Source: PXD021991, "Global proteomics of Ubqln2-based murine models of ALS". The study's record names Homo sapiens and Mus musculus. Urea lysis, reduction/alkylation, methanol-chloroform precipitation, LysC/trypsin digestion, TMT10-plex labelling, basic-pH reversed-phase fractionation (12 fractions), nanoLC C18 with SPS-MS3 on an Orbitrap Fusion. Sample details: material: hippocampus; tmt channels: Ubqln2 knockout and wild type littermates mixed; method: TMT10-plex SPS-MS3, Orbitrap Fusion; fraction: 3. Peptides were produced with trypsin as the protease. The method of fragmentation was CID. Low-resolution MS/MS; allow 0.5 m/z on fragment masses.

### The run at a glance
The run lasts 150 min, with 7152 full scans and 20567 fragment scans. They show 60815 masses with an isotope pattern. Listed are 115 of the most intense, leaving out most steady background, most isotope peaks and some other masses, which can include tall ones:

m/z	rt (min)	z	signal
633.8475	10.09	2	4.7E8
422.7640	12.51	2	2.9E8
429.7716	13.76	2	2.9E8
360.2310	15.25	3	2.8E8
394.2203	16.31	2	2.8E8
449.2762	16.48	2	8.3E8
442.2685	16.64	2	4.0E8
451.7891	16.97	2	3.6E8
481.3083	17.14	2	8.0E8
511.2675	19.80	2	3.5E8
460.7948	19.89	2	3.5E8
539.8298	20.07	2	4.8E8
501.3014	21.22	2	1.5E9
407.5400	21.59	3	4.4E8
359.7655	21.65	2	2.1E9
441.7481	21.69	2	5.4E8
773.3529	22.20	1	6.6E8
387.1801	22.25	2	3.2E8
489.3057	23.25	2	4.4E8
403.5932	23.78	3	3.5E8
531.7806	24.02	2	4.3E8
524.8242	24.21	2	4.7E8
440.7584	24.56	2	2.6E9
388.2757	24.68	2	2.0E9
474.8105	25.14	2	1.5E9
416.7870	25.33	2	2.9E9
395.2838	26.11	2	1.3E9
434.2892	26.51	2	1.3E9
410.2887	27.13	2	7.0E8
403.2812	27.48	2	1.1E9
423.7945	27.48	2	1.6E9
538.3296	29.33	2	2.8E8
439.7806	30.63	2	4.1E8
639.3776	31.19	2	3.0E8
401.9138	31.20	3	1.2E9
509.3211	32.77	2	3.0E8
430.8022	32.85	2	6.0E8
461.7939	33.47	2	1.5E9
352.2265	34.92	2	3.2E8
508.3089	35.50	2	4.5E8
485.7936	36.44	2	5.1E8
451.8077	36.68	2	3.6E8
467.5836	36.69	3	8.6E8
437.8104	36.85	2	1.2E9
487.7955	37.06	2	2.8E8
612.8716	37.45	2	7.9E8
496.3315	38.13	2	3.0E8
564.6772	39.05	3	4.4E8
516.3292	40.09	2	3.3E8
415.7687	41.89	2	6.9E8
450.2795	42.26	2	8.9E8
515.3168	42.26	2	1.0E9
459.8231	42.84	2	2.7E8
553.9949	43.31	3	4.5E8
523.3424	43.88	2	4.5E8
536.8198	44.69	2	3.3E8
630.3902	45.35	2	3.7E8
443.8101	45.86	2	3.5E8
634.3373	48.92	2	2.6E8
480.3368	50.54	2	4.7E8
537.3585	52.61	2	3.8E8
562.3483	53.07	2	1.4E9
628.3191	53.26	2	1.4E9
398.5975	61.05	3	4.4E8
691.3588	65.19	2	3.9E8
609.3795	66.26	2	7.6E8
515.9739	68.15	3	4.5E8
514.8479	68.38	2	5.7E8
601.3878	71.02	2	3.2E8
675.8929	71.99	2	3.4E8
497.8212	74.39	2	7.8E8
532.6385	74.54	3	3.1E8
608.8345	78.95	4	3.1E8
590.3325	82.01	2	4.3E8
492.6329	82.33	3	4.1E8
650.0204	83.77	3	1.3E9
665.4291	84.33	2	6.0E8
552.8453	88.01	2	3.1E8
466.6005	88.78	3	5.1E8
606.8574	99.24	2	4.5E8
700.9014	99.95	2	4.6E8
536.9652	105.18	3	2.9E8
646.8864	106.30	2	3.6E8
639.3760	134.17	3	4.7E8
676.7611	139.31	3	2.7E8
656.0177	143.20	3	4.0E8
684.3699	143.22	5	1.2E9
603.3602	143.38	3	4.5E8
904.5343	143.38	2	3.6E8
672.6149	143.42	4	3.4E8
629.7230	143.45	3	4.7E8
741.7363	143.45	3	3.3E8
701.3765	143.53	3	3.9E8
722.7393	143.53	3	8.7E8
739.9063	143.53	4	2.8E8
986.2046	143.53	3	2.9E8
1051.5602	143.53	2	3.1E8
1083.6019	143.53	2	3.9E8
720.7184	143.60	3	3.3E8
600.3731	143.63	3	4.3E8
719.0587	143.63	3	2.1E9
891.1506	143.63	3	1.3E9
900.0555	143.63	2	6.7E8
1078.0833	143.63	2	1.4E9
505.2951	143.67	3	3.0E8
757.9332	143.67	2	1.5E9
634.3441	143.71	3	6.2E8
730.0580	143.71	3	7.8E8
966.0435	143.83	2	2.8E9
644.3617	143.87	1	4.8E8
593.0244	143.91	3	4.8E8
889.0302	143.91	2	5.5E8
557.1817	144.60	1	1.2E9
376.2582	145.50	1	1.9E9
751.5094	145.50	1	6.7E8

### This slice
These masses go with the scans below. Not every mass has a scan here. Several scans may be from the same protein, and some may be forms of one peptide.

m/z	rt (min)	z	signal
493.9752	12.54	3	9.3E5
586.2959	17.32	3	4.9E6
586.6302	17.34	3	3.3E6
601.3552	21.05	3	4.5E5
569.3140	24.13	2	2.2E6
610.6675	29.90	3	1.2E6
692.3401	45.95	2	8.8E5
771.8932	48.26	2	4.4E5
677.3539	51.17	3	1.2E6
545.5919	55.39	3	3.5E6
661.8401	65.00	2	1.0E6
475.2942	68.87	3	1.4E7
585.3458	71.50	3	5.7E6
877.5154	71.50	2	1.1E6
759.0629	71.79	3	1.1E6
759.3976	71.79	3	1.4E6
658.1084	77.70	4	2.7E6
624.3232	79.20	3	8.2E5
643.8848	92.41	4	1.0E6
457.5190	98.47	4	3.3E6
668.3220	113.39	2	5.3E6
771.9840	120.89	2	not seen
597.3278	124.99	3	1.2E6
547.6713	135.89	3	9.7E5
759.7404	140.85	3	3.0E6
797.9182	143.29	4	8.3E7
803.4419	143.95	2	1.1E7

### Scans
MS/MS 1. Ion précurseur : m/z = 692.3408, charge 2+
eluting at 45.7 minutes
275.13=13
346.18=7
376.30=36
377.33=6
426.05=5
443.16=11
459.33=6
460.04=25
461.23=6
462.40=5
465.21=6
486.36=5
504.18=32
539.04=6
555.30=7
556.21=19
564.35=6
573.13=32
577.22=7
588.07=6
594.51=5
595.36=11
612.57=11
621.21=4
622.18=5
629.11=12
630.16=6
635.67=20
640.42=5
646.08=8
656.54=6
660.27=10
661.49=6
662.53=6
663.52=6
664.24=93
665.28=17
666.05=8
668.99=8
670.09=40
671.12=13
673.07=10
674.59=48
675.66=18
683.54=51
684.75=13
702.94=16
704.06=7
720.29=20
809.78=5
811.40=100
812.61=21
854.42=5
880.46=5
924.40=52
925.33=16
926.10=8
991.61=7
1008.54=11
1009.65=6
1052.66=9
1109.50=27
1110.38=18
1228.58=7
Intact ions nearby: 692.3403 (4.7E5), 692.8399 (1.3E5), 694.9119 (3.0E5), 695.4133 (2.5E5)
Putative peptide: NC[Carbamidomethyl]GQLFC[Carbamidomethyl]QK[TMT6plex] (confident)
Annotated peaks: 275.13 (b2), 376.30 (y1), 377.33 (y1 isotope), 443.16 (b4-NH3), 460.04 (b4), 461.23 (b4 isotope), 486.36 (y2-H2O), 504.18 (y2), 556.21 (b5-NH3), 573.13 (b5), 664.24 (y3), 665.28 (y3 isotope), 683.54 (parent-H2O++), 720.29 (b6), 811.40 (y4), 924.40 (y5), 925.33 (y5 isotope), 1008.54 (b8), 1009.65 (b8 isotope), 1052.66 (y6), 1109.50 (y7), 1110.38 (y7 isotope)

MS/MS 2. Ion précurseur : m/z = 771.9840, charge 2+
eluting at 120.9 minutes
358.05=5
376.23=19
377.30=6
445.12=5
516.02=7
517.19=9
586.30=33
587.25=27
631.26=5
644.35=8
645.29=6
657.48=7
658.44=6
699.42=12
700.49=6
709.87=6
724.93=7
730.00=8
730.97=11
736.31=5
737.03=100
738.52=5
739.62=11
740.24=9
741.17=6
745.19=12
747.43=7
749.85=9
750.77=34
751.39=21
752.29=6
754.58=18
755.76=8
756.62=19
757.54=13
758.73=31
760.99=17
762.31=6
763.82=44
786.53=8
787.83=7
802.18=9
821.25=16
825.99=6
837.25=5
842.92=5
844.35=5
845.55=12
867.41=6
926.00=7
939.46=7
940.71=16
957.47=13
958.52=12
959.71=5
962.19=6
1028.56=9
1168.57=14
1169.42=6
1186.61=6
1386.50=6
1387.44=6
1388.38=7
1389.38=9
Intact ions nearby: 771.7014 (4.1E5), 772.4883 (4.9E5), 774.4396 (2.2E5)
Putative peptide: [TMT6plex]-QSAAGLSLPLK[TMT6plex] (confident)
Annotated peaks: 376.23 (y1), 377.30 (y1 isotope), 445.12 (b2), 586.30 (y3), 587.25 (b4), 644.35 (b5), 699.42 (y4), 700.49 (y4 isotope), 763.82 (parent-NH3++), 786.53 (y5), 844.35 (b7), 957.47 (b8), 1168.57 (y10-NH3), 1169.42 (y10-NH3 isotope)

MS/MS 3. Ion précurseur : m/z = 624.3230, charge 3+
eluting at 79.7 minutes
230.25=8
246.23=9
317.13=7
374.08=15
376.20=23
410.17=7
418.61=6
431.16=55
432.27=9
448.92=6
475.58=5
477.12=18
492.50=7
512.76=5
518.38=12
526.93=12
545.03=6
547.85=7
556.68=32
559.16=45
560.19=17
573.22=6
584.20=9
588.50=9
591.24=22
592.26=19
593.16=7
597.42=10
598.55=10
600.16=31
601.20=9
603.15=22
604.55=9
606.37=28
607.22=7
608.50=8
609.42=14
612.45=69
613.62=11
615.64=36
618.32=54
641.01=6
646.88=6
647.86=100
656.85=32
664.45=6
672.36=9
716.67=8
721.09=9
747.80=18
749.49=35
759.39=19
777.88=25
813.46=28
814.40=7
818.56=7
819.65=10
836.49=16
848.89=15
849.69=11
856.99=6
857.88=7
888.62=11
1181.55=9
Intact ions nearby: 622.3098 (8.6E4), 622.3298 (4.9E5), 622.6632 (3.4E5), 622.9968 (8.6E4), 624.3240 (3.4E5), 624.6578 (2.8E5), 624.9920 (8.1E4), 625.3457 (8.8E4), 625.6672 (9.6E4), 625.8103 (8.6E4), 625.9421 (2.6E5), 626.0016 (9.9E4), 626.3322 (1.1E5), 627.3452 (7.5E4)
Putative peptide: [TMT6plex]-ALYSTAM[Oxidation]ESIQGGAAR (confident)
Annotated peaks: 246.23 (y2), 317.13 (y3), 374.08 (y4), 431.16 (y5), 432.27 (y5 isotope), 518.38 (y10++), 547.85 (b8-H2O++), 556.68 (b8++), 559.16 (y6), 560.19 (y6 isotope), 591.24 (b9-H2O++), 600.16 (b9++), 604.55 (y12++), 618.32 (parent-H2O+++), 647.86 (y13++), 656.85 (b10++), 664.45 (b4), 672.36 (y7), 721.09 (b11++), 749.49 (b12++), 759.39 (y8), 777.88 (b13++), 813.46 (b14++), 836.49 (b6), 848.89 (b15++), 888.62 (y9), 1181.55 (b9-H2O)

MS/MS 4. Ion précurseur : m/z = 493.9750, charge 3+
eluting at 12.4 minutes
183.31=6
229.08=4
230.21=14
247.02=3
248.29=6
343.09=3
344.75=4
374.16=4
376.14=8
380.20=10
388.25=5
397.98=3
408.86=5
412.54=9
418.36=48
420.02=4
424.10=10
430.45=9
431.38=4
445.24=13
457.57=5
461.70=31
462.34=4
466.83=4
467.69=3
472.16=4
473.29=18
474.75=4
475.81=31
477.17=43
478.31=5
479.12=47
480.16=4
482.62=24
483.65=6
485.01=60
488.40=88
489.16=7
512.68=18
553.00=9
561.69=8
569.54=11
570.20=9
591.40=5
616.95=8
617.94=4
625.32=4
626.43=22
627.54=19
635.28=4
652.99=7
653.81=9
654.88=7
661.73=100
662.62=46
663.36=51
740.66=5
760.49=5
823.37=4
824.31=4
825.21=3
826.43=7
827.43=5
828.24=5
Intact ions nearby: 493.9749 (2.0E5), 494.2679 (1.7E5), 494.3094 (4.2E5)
Putative peptide: [TMT6plex]-K[TMT6plex]TSNSQK[TMT6plex] (fairly confident)
Annotated peaks: 376.14 (y1), 445.24 (b4++), 553.00 (b6++), 591.40 (y3)

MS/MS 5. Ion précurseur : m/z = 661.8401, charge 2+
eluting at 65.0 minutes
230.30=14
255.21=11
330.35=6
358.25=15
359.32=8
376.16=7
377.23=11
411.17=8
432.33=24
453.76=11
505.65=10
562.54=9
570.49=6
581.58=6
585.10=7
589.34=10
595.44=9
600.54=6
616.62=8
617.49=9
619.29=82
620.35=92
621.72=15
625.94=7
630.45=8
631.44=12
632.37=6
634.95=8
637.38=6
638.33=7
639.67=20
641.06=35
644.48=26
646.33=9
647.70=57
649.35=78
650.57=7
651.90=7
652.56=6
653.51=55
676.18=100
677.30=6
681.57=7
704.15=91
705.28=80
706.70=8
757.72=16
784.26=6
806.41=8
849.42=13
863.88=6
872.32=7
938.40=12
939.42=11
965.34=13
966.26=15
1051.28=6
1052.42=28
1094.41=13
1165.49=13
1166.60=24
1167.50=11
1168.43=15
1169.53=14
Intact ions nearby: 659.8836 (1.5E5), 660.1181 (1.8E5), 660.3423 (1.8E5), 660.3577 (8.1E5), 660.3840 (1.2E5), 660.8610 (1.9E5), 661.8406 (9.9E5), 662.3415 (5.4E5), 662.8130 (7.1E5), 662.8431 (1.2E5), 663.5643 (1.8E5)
Putative peptide: [TMT6plex]-QC[Carbamidomethyl]ADSFIPR (fairly confident)
Annotated peaks: 330.35 (a1), 358.25 (b1), 589.34 (b3), 619.29 (y5), 704.15 (b4), 938.40 (b6), 965.34 (y8), 1051.28 (b7)

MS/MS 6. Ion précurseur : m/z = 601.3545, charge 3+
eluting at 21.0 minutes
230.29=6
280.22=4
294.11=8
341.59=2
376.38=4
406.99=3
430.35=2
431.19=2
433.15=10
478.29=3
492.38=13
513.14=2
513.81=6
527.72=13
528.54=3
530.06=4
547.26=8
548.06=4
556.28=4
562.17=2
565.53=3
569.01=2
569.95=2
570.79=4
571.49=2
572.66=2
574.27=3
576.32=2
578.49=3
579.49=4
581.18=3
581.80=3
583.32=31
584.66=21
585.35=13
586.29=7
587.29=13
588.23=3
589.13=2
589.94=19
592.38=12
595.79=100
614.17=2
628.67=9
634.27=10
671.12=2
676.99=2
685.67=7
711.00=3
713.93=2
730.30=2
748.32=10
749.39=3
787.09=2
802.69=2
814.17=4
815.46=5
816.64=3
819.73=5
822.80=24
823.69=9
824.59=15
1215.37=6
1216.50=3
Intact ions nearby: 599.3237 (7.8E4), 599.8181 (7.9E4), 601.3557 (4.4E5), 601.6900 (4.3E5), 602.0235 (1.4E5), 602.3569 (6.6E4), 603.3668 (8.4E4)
Putative peptide: [TMT6plex]-K[TMT6plex]PGAGNANSNGK[TMT6plex] (confident)
Annotated peaks: 294.11 (b1++), 433.15 (y2), 492.38 (b6++), 527.72 (b7++), 547.26 (y3), 548.06 (y3 isotope), 584.66 (b8++), 587.29 (b1), 588.23 (b1 isotope), 628.67 (b9++), 634.27 (y4), 748.32 (y5), 749.39 (y5 isotope)

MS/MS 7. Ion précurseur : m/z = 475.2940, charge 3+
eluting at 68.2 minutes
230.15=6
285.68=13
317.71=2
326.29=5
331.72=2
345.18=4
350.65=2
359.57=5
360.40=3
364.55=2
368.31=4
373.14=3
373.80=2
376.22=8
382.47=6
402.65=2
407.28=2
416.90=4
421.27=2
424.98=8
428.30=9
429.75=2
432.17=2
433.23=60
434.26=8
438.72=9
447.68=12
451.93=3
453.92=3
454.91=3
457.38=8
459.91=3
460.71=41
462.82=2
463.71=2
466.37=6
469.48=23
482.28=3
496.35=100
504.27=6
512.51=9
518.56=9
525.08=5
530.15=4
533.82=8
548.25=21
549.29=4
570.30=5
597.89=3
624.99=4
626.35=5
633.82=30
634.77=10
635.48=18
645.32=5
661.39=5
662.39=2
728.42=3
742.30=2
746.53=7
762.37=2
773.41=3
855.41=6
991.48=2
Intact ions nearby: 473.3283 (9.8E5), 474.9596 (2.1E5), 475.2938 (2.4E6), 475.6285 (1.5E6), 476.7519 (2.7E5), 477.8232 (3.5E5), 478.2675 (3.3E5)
Putative peptide: [TMT6plex]-RLYTLDGK[TMT6plex] (confident)
Annotated peaks: 376.22 (y1), 433.23 (y2), 434.26 (y2 isotope), 438.72 (b5++), 469.48 (parent-H2O+++), 482.28 (b2-NH3), 496.35 (b6++), 548.25 (y3), 549.29 (y3 isotope), 645.32 (b3-NH3), 661.39 (y4), 762.37 (y5), 991.48 (b6)

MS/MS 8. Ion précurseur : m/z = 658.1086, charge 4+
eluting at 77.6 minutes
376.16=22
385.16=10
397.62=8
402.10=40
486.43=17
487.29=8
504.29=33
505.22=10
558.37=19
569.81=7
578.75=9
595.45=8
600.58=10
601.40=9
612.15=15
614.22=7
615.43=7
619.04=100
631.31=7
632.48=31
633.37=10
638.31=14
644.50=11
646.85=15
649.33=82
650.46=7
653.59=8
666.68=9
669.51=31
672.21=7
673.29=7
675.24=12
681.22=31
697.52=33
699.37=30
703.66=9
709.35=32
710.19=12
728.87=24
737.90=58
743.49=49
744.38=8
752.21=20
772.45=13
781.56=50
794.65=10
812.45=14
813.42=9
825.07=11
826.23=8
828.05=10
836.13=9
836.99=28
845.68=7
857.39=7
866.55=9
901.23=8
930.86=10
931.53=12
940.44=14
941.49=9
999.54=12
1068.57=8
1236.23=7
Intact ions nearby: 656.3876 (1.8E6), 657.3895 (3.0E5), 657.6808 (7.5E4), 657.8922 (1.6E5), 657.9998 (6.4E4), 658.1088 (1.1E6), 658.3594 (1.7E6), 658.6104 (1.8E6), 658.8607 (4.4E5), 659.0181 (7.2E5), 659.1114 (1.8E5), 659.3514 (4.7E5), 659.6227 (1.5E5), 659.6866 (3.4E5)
Putative peptide: [TMT6plex]-GDPLSLQQSHTPLQEHQQK[TMT6plex] (confident)
Annotated peaks: 376.16 (y1), 385.16 (y4++ or b2-NH3), 402.10 (b2), 504.29 (y2), 505.22 (y2 isotope), 578.75 (b9++), 612.15 (b4), 614.22 (y3-H2O), 615.43 (y3-NH3), 619.04 (y8++), 632.48 (y3), 633.37 (y3 isotope), 644.50 (y14+++), 646.85 (b10++), 653.59 (parent-H2O++++), 669.51 (y9++), 673.29 (y15+++), 681.22 (b5-H2O), 697.52 (b11++), 699.37 (b5), 709.35 (b17+++), 728.87 (y10-H2O++), 737.90 (y10++), 743.49 (y17+++), 772.45 (y11-H2O++), 781.56 (y11++), 812.45 (b6), 813.42 (b6 isotope), 845.68 (y12++), 857.39 (b14-H2O++), 866.55 (b14++), 930.86 (b15++), 940.44 (b7), 941.49 (b7 isotope), 999.54 (b16++), 1068.57 (b8)

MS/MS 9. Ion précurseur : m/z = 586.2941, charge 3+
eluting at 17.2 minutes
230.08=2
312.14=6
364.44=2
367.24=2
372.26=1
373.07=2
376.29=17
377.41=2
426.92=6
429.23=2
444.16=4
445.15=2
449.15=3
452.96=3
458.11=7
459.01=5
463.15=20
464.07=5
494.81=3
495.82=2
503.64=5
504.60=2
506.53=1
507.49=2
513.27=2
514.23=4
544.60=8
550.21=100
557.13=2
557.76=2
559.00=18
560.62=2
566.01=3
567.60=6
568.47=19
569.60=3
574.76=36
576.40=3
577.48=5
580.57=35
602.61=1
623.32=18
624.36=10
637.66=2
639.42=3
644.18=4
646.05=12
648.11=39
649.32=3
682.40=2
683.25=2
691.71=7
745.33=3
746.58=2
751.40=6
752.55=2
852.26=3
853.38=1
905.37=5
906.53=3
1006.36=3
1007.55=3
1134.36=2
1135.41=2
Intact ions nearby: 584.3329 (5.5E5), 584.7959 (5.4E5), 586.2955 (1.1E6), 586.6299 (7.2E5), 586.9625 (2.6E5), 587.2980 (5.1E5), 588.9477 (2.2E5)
Putative peptide: [TMT6plex]-AGATNTC[Carbamidomethyl]TQC[Carbamidomethyl]SK[TMT6plex] (confident)
Annotated peaks: 312.14 (y3++), 376.29 (y1), 377.41 (y1 isotope), 429.23 (b3), 444.16 (b7-H2O++), 463.15 (y2), 464.07 (y2 isotope), 494.81 (b8-H2O++), 503.64 (b8++), 557.13 (y7++), 559.00 (b9-H2O++), 580.57 (parent-H2O+++), 623.32 (y3), 624.36 (y3 isotope), 644.18 (b5), 648.11 (b10++), 745.33 (b6), 751.40 (y4), 752.55 (y4 isotope), 852.26 (y5), 853.38 (y5 isotope), 905.37 (b7), 906.53 (b7 isotope), 1006.36 (b8), 1134.36 (b9)

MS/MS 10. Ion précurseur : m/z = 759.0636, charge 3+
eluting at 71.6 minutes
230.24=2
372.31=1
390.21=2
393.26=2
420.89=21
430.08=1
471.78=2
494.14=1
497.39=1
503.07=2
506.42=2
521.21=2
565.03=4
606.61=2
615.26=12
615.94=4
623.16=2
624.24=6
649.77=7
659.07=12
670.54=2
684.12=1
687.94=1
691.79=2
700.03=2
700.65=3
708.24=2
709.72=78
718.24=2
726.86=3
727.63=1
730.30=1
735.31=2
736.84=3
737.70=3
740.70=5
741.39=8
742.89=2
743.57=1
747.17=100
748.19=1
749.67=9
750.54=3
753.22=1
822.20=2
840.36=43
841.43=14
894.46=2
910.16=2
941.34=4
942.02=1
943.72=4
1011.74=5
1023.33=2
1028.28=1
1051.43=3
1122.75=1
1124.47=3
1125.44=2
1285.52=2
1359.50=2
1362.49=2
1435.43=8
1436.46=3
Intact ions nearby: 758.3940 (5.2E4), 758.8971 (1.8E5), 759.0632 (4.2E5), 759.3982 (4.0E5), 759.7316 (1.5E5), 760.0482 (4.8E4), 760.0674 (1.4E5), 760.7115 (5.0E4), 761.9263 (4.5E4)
Putative peptide: [TMT6plex]-AGTDALLSTSTSTPPQQNTR (fairly confident)
Annotated peaks: 420.89 (y7++), 615.26 (b11-H2O++), 624.24 (b11++), 659.07 (y12++ or b12-H2O++), 709.72 (b13-H2O++), 741.39 (b6-NH3), 822.20 (y7-H2O), 840.36 (y7), 841.43 (y7 isotope), 941.34 (y8), 943.72 (b17++)

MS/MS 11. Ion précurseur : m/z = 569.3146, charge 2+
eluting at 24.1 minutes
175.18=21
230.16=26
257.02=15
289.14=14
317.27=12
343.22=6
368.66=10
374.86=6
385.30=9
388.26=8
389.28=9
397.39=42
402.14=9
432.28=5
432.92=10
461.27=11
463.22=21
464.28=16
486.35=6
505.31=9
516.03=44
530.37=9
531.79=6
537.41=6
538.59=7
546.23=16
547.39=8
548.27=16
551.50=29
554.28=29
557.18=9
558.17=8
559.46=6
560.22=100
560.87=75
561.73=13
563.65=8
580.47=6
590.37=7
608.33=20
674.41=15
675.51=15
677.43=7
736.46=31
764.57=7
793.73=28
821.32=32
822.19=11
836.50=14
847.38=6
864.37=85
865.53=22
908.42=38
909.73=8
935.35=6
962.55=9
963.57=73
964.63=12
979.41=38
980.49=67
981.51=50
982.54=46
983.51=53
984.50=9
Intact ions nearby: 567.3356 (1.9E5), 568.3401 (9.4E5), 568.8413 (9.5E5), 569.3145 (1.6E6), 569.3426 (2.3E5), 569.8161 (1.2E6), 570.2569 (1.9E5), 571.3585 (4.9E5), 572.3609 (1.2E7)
Putative peptide: [TMT6plex]-SGSFQGAVR (confident)
Annotated peaks: 175.18 (y1), 317.27 (b1), 385.30 (y4-NH3), 461.27 (b3), 530.37 (y5), 560.22 (parent-H2O++), 580.47 (a4), 590.37 (b4-H2O), 608.33 (b4), 677.43 (y6), 736.46 (b5), 764.57 (y7), 821.32 (y8), 822.19 (y8 isotope), 836.50 (a7), 847.38 (b7-NH3), 864.37 (b7), 865.53 (b7 isotope), 963.57 (b8), 964.63 (b8 isotope)

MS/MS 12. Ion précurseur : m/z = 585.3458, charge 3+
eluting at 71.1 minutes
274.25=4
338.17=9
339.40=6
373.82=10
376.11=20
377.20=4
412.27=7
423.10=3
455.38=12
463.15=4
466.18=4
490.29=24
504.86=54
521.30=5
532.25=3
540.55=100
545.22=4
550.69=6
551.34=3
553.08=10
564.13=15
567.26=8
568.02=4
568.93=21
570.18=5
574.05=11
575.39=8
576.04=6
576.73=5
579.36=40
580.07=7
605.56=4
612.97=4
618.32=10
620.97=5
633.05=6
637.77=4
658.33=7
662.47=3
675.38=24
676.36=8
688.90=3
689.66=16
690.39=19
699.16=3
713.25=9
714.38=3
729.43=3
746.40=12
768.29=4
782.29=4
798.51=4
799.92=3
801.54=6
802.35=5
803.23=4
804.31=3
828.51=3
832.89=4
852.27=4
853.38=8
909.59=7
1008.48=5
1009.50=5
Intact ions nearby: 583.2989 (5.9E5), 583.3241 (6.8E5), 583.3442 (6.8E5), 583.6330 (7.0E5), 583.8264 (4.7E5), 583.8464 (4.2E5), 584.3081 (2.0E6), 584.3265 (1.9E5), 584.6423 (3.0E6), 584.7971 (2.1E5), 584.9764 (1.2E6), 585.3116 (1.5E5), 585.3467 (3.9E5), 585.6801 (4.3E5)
Putative peptide: [TMT6plex]-EVSPAPVVAGQNK[TMT6plex] (confident)
Annotated peaks: 338.17 (y4++), 373.82 (y5++), 376.11 (y1), 377.20 (y1 isotope), 455.38 (b7++), 490.29 (y2), 504.86 (b8++), 521.30 (y8++), 540.55 (b9++), 545.22 (b3), 568.93 (b10++), 579.36 (parent-H2O+++), 618.32 (y3), 658.33 (y4-NH3), 675.38 (y4), 676.36 (y4 isotope), 689.66 (b12++ or y12-H2O++), 713.25 (b5), 714.38 (b5 isotope), 746.40 (y5), 909.59 (b7), 1008.48 (b8)

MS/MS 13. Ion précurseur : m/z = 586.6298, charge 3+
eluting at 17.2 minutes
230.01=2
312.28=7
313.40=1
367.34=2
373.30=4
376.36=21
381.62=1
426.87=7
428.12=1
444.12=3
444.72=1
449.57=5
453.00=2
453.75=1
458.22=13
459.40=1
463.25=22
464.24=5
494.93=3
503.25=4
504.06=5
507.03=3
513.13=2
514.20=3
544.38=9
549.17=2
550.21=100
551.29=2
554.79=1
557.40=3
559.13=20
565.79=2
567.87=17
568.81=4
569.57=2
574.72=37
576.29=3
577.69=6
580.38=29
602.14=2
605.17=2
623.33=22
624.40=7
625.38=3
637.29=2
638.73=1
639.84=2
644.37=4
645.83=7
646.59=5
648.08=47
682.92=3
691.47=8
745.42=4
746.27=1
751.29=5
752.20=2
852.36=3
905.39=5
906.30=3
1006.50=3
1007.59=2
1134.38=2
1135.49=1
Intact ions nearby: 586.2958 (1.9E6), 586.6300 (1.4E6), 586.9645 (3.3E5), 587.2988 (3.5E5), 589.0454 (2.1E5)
Putative peptide: [TMT6plex]-AGATNTC[Carbamidomethyl]TQC[Carbamidomethyl]SK[TMT6plex] at M+1 (confident)
Annotated peaks: 312.28 (y3++), 373.30 (b6++), 376.36 (y1 or y4++), 426.87 (y5++), 463.25 (y2), 464.24 (y2 isotope), 557.40 (y7++), 559.13 (b9-H2O++ or b9-NH3++), 567.87 (b9++), 580.38 (parent-H2O+++), 623.33 (y3), 624.40 (y3 isotope), 644.37 (b5), 648.08 (b10++), 691.47 (b11++ or y10-H2O++), 745.42 (b6), 746.27 (b6 isotope), 751.29 (y4), 752.20 (y4 isotope), 852.36 (y5), 905.39 (b7), 906.30 (b7 isotope), 1006.50 (b8), 1134.38 (b9), 1135.49 (b9 isotope)

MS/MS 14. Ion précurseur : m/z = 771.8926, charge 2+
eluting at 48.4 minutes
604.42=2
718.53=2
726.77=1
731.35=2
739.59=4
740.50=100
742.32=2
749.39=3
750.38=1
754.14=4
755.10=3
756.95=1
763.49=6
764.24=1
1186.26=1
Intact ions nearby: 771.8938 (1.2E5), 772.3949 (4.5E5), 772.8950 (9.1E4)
Putative peptide: unidentified

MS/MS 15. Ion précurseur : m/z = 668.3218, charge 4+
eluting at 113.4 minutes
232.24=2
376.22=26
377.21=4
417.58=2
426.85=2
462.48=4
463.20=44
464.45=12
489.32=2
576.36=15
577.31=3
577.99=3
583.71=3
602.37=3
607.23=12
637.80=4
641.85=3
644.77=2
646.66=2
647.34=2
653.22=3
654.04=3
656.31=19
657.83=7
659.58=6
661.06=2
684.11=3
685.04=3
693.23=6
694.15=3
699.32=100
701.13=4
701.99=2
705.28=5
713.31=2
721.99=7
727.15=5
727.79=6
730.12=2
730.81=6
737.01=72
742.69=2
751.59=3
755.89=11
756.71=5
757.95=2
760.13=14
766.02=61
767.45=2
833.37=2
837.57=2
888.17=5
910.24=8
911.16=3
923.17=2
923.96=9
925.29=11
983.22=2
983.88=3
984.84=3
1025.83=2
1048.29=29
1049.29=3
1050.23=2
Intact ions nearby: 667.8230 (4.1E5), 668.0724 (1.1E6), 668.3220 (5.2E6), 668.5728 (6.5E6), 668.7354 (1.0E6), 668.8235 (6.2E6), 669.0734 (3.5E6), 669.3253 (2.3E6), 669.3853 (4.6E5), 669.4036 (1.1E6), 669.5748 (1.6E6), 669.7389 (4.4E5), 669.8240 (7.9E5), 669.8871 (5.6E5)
Putative peptide: unknown

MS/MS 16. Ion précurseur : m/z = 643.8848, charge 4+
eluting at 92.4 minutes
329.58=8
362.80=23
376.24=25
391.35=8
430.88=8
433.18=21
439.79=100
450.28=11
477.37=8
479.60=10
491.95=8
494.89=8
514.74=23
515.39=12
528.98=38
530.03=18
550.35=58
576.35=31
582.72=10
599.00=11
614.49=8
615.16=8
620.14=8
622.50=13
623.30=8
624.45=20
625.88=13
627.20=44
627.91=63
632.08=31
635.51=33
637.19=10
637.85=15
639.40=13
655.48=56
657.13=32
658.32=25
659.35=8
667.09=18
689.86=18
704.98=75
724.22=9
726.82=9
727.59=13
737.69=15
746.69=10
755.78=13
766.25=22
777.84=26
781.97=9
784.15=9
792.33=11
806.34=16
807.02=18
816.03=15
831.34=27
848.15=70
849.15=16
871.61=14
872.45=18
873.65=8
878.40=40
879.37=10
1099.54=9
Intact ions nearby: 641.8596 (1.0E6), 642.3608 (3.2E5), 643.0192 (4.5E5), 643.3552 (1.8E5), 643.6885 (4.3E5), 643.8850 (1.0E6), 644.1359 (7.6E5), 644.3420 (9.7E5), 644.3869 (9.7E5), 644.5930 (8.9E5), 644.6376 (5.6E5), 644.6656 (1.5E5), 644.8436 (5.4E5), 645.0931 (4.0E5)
Putative peptide: [TMT6plex]-K[TMT6plex]AGLAEAPLVTGQPGPGHGK[TMT6plex] (confident)
Annotated peaks: 329.58 (b2++), 362.80 (y5++), 376.24 (y1), 391.35 (y6++), 433.18 (y2), 439.79 (y7++), 450.28 (b5++), 514.74 (b6++), 550.35 (b7++), 582.72 (y10++), 599.00 (b8++), 627.20 (y4), 632.08 (y11++), 655.48 (b9++), 704.98 (b10++), 724.22 (y5), 784.15 (b12++), 848.15 (b13++), 878.40 (y7), 879.37 (y7 isotope), 1099.54 (b7)

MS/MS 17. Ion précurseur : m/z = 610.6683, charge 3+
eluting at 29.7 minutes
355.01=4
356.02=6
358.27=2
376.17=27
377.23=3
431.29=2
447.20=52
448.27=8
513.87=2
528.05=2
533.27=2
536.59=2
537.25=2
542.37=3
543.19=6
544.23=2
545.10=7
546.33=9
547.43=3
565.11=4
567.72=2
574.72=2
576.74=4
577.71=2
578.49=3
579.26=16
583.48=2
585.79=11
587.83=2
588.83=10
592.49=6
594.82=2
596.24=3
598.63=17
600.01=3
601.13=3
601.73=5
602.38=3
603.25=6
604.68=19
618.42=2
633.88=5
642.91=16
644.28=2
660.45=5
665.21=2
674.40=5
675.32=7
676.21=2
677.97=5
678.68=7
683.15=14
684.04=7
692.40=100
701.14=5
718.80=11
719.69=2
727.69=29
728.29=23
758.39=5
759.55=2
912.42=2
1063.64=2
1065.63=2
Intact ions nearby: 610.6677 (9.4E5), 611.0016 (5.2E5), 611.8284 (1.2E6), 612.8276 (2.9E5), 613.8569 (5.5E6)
Putative peptide: [TMT6plex]-GAGGAGTGPGGGGSGGVAK[TMT6plex] (confident)
Annotated peaks: 376.17 (y1), 377.23 (y1 isotope), 431.29 (y8++), 447.20 (y2), 448.27 (y2 isotope), 542.37 (b13++), 543.19 (b5), 544.23 (b5 isotope), 546.33 (y3), 547.43 (y3 isotope), 585.79 (b14++), 603.25 (y4), 604.68 (parent-H2O+++), 642.91 (b16++), 660.45 (y5), 683.15 (b17-H2O++ or b7-H2O), 692.40 (b17++), 718.80 (b18-H2O++), 727.69 (b18++ or y17-H2O++), 758.39 (b8), 759.55 (b8 isotope), 912.42 (b10)

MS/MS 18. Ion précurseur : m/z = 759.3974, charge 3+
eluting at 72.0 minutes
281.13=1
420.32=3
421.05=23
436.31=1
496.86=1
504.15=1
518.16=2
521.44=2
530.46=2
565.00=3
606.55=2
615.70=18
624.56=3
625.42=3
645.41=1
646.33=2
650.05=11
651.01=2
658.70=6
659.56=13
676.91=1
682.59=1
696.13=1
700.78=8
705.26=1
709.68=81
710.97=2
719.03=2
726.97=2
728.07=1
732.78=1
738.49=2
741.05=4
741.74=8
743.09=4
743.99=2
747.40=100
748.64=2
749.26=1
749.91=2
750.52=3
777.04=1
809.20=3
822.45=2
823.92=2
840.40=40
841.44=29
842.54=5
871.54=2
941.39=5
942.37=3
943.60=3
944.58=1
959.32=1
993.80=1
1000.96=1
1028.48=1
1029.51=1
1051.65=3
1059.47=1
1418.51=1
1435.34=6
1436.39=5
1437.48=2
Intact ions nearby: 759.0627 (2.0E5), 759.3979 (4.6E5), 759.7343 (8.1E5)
Putative peptide: [TMT6plex]-AGTDALLSTSTSTPPQQNTR at M+1 (confident)
Annotated peaks: 421.05 (y7++), 518.16 (y4), 615.70 (b11-H2O++ or b11-NH3++), 646.33 (y5), 650.05 (y12-H2O++), 658.70 (b12-H2O++), 659.56 (y12++), 709.68 (b13-H2O++), 743.09 (y6), 743.99 (y6 isotope), 840.40 (y7), 871.54 (b7), 941.39 (y8), 942.37 (y8 isotope)

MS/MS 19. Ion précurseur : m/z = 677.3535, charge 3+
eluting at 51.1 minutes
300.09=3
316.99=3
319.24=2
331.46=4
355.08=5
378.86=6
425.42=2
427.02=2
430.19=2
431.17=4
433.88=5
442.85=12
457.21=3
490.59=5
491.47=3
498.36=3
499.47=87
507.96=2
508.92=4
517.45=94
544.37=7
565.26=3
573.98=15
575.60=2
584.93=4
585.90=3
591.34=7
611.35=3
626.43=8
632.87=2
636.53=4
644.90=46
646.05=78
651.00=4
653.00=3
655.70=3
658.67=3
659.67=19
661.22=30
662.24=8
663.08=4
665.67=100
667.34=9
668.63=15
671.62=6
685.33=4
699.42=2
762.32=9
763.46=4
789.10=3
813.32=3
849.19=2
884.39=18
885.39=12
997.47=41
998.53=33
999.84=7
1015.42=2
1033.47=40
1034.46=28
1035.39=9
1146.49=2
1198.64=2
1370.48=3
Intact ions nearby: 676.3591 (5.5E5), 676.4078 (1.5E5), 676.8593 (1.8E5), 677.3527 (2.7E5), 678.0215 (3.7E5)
Putative peptide: [TMT6plex]-NLQNGQLPSSTPASSGSR (confident)
Annotated peaks: 319.24 (y3), 442.85 (b6++), 457.21 (b2), 499.47 (b7++), 517.45 (y11++), 573.98 (y12++), 591.34 (b9++), 661.22 (y7), 662.24 (y7 isotope), 685.33 (b11++), 699.42 (b4), 762.32 (y8), 763.46 (y8 isotope), 884.39 (b6), 885.39 (b6 isotope), 997.47 (b7), 998.53 (b7 isotope), 1015.42 (y11-H2O), 1033.47 (y11), 1034.46 (y11 isotope), 1146.49 (y12)

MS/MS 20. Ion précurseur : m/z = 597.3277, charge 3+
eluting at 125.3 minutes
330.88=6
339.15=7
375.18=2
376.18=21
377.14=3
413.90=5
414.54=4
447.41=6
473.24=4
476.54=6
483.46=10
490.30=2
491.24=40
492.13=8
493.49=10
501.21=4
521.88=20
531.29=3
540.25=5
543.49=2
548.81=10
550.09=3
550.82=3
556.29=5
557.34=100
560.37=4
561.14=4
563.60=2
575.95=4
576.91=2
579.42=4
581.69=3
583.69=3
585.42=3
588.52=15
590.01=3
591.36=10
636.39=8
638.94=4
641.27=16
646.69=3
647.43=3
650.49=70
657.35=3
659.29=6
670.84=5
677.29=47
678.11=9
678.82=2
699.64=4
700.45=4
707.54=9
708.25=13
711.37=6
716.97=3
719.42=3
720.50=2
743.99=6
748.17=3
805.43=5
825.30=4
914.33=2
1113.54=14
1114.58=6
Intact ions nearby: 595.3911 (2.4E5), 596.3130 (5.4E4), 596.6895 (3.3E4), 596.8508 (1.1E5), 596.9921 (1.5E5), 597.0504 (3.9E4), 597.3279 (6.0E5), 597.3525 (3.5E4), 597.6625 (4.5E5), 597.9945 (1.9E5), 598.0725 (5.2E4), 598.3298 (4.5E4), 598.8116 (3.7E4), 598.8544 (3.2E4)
Putative peptide: [TMT6plex]-LASPLNC[Carbamidomethyl]GAWDK[TMT6plex] (confident)
Annotated peaks: 376.18 (y1), 377.14 (y1 isotope), 483.46 (y6++), 491.24 (y2), 492.13 (y2 isotope), 493.49 (b7++), 501.21 (b3), 521.88 (b8++), 540.25 (y7++), 557.34 (b9++), 591.36 (parent-H2O+++), 641.27 (b10-H2O++), 650.49 (b10++), 659.29 (y3-H2O), 677.29 (y3), 678.11 (y3 isotope), 708.25 (b11++), 711.37 (b5), 805.43 (y5), 1113.54 (b9), 1114.58 (b9 isotope)

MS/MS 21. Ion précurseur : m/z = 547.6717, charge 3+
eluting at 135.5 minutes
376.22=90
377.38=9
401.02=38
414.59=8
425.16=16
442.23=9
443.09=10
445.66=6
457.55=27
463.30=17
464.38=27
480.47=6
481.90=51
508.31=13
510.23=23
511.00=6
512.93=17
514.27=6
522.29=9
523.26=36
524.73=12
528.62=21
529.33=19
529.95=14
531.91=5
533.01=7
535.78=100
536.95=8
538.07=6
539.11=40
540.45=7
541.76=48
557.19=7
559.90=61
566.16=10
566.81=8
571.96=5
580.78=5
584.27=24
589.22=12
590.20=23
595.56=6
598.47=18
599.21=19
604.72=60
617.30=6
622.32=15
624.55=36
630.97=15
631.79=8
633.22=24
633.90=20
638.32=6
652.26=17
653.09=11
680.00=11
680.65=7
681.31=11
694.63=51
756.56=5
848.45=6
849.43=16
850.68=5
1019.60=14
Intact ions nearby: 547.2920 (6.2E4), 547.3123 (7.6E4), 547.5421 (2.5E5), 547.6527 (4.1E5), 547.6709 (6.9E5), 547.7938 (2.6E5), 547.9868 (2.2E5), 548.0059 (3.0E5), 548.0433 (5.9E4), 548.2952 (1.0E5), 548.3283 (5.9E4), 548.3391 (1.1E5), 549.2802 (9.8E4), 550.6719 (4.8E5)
Putative peptide: [TMT6plex]-LQLPPALESSK[TMT6plex] (tentative)
Annotated peaks: 376.22 (y1), 377.38 (y1 isotope), 425.16 (b6++), 463.30 (y2), 481.90 (b7++), 529.33 (y8++), 541.76 (parent-H2O+++), 580.78 (b9-H2O++), 584.27 (b3), 590.20 (b9++), 624.55 (b10-H2O++), 633.22 (b10++), 681.31 (b4), 849.43 (b6)

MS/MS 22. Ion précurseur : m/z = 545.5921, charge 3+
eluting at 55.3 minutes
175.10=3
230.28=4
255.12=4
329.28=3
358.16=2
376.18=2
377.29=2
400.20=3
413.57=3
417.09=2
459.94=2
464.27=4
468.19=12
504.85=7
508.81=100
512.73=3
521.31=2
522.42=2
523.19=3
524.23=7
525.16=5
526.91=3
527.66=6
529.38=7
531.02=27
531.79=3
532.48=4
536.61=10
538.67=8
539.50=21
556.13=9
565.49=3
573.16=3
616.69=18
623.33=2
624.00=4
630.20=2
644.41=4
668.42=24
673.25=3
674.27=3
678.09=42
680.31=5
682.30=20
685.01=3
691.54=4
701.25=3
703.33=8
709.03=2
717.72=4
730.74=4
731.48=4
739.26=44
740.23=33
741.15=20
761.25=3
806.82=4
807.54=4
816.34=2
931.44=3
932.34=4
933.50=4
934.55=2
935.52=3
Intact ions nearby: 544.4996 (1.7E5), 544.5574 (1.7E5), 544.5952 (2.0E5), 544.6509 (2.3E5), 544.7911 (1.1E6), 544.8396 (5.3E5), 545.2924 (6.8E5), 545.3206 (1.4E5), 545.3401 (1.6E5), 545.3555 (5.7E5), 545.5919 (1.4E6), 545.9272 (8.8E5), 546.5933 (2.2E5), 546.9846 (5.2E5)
Putative peptide: no confident match

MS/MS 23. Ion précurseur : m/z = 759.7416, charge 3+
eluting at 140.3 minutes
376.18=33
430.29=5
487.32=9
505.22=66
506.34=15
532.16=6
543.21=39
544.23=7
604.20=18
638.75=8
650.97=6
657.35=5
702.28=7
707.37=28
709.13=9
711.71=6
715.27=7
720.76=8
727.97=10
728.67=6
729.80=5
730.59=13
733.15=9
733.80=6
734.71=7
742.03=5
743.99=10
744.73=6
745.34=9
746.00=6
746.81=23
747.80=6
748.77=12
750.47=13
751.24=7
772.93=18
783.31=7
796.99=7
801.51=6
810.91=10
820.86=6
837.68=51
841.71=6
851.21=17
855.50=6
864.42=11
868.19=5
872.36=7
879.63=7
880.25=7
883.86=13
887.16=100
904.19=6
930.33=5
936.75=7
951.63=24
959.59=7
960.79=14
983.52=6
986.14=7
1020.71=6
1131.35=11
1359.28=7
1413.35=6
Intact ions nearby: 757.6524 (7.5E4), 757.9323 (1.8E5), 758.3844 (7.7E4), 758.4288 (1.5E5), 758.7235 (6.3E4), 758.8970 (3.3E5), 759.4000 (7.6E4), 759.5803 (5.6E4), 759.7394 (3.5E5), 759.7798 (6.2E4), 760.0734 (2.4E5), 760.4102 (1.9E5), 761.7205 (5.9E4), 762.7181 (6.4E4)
Putative peptide: [TMT6plex]-SLLPNSSQDELMEVEK[TMT6plex] (fairly confident)
Annotated peaks: 376.18 (y1), 430.29 (b2), 487.32 (y2-H2O), 505.22 (y2), 506.34 (y2 isotope), 543.21 (b3), 544.23 (b3 isotope), 604.20 (y3), 650.97 (b10++), 707.37 (b11++), 715.27 (y4-H2O), 733.15 (y4), 772.93 (b12++), 837.68 (b13++), 864.42 (y5), 887.16 (b14++), 951.63 (b15++)

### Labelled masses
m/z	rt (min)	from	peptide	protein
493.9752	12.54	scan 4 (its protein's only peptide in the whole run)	[TMT6plex]-K[TMT6plex]TSNSQK[TMT6plex]	PAK1 (rests on one peptide)
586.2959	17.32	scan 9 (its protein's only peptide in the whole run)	[TMT6plex]-AGATNTC[Carbamidomethyl]TQC[Carbamidomethyl]SK[TMT6plex]	Spata2 (rests on one peptide)
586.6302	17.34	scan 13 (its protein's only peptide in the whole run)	[TMT6plex]-AGATNTC[Carbamidomethyl]TQC[Carbamidomethyl]SK[TMT6plex] at M+1	Spata2 (rests on one peptide)
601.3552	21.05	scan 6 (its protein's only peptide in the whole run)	[TMT6plex]-K[TMT6plex]PGAGNANSNGK[TMT6plex]	Grm1 (rests on one peptide)
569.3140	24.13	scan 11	[TMT6plex]-SGSFQGAVR	Atp2b3
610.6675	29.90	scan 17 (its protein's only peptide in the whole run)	[TMT6plex]-GAGGAGTGPGGGGSGGVAK[TMT6plex]	Shf (rests on one peptide)
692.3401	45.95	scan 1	NC[Carbamidomethyl]GQLFC[Carbamidomethyl]QK[TMT6plex]	Wdfy3
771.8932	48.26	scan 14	unknown	-
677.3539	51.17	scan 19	[TMT6plex]-NLQNGQLPSSTPASSGSR	Sipa1l3
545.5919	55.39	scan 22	unknown	-
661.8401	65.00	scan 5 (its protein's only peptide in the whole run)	[TMT6plex]-QC[Carbamidomethyl]ADSFIPR	gag-pol (rests on one peptide)
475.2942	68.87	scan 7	[TMT6plex]-RLYTLDGK[TMT6plex]	Dclk1
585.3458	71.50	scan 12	[TMT6plex]-EVSPAPVVAGQNK[TMT6plex]	Sipa1l3
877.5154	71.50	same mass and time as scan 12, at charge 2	[TMT6plex]-EVSPAPVVAGQNK[TMT6plex]	Sipa1l3
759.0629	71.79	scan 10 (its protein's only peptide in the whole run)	[TMT6plex]-AGTDALLSTSTSTPPQQNTR	Ttbk1 (rests on one peptide)
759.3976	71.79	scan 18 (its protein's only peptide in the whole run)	[TMT6plex]-AGTDALLSTSTSTPPQQNTR at M+1	Ttbk1 (rests on one peptide)
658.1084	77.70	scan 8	[TMT6plex]-GDPLSLQQSHTPLQEHQQK[TMT6plex]	Fam171a1
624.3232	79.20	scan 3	[TMT6plex]-ALYSTAM[Oxidation]ESIQGGAAR	Pip5k1c
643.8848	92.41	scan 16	[TMT6plex]-K[TMT6plex]AGLAEAPLVTGQPGPGHGK[TMT6plex]	Pip5k1c
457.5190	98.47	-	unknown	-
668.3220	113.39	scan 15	unknown	-
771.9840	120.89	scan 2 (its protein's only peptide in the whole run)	[TMT6plex]-QSAAGLSLPLK[TMT6plex]	Retreg1 (rests on one peptide)
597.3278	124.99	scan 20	[TMT6plex]-LASPLNC[Carbamidomethyl]GAWDK[TMT6plex]	Wdfy3
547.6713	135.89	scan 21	[TMT6plex]-LQLPPALESSK[TMT6plex] (uncertain)	Fam171a1, if the peptide is right
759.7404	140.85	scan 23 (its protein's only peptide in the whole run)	[TMT6plex]-SLLPNSSQDELMEVEK[TMT6plex]	Srrm2 (rests on one peptide)
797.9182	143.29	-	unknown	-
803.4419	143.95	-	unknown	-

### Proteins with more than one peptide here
- Scans 1 and 20: 2 peptides of WD repeat and FYVE domain-containing protein 3 (Wdfy3, Q6VNB8). These scans cover residues 946-957 and 3460-3468 of its 3508 residues.
- Scans 3 and 16: 2 peptides of Phosphatidylinositol 4-phosphate 5-kinase type-1 gamma (Pip5k1c, O70161). These scans cover residues 37-56 and 352-367 of its 661 residues.
- Scans 12 and 19: 2 peptides of Signal-induced proliferation-associated 1-like protein 3 (Sipa1l3, G3X9J0). These scans cover residues 113-130 and 1356-1368 of its 1776 residues.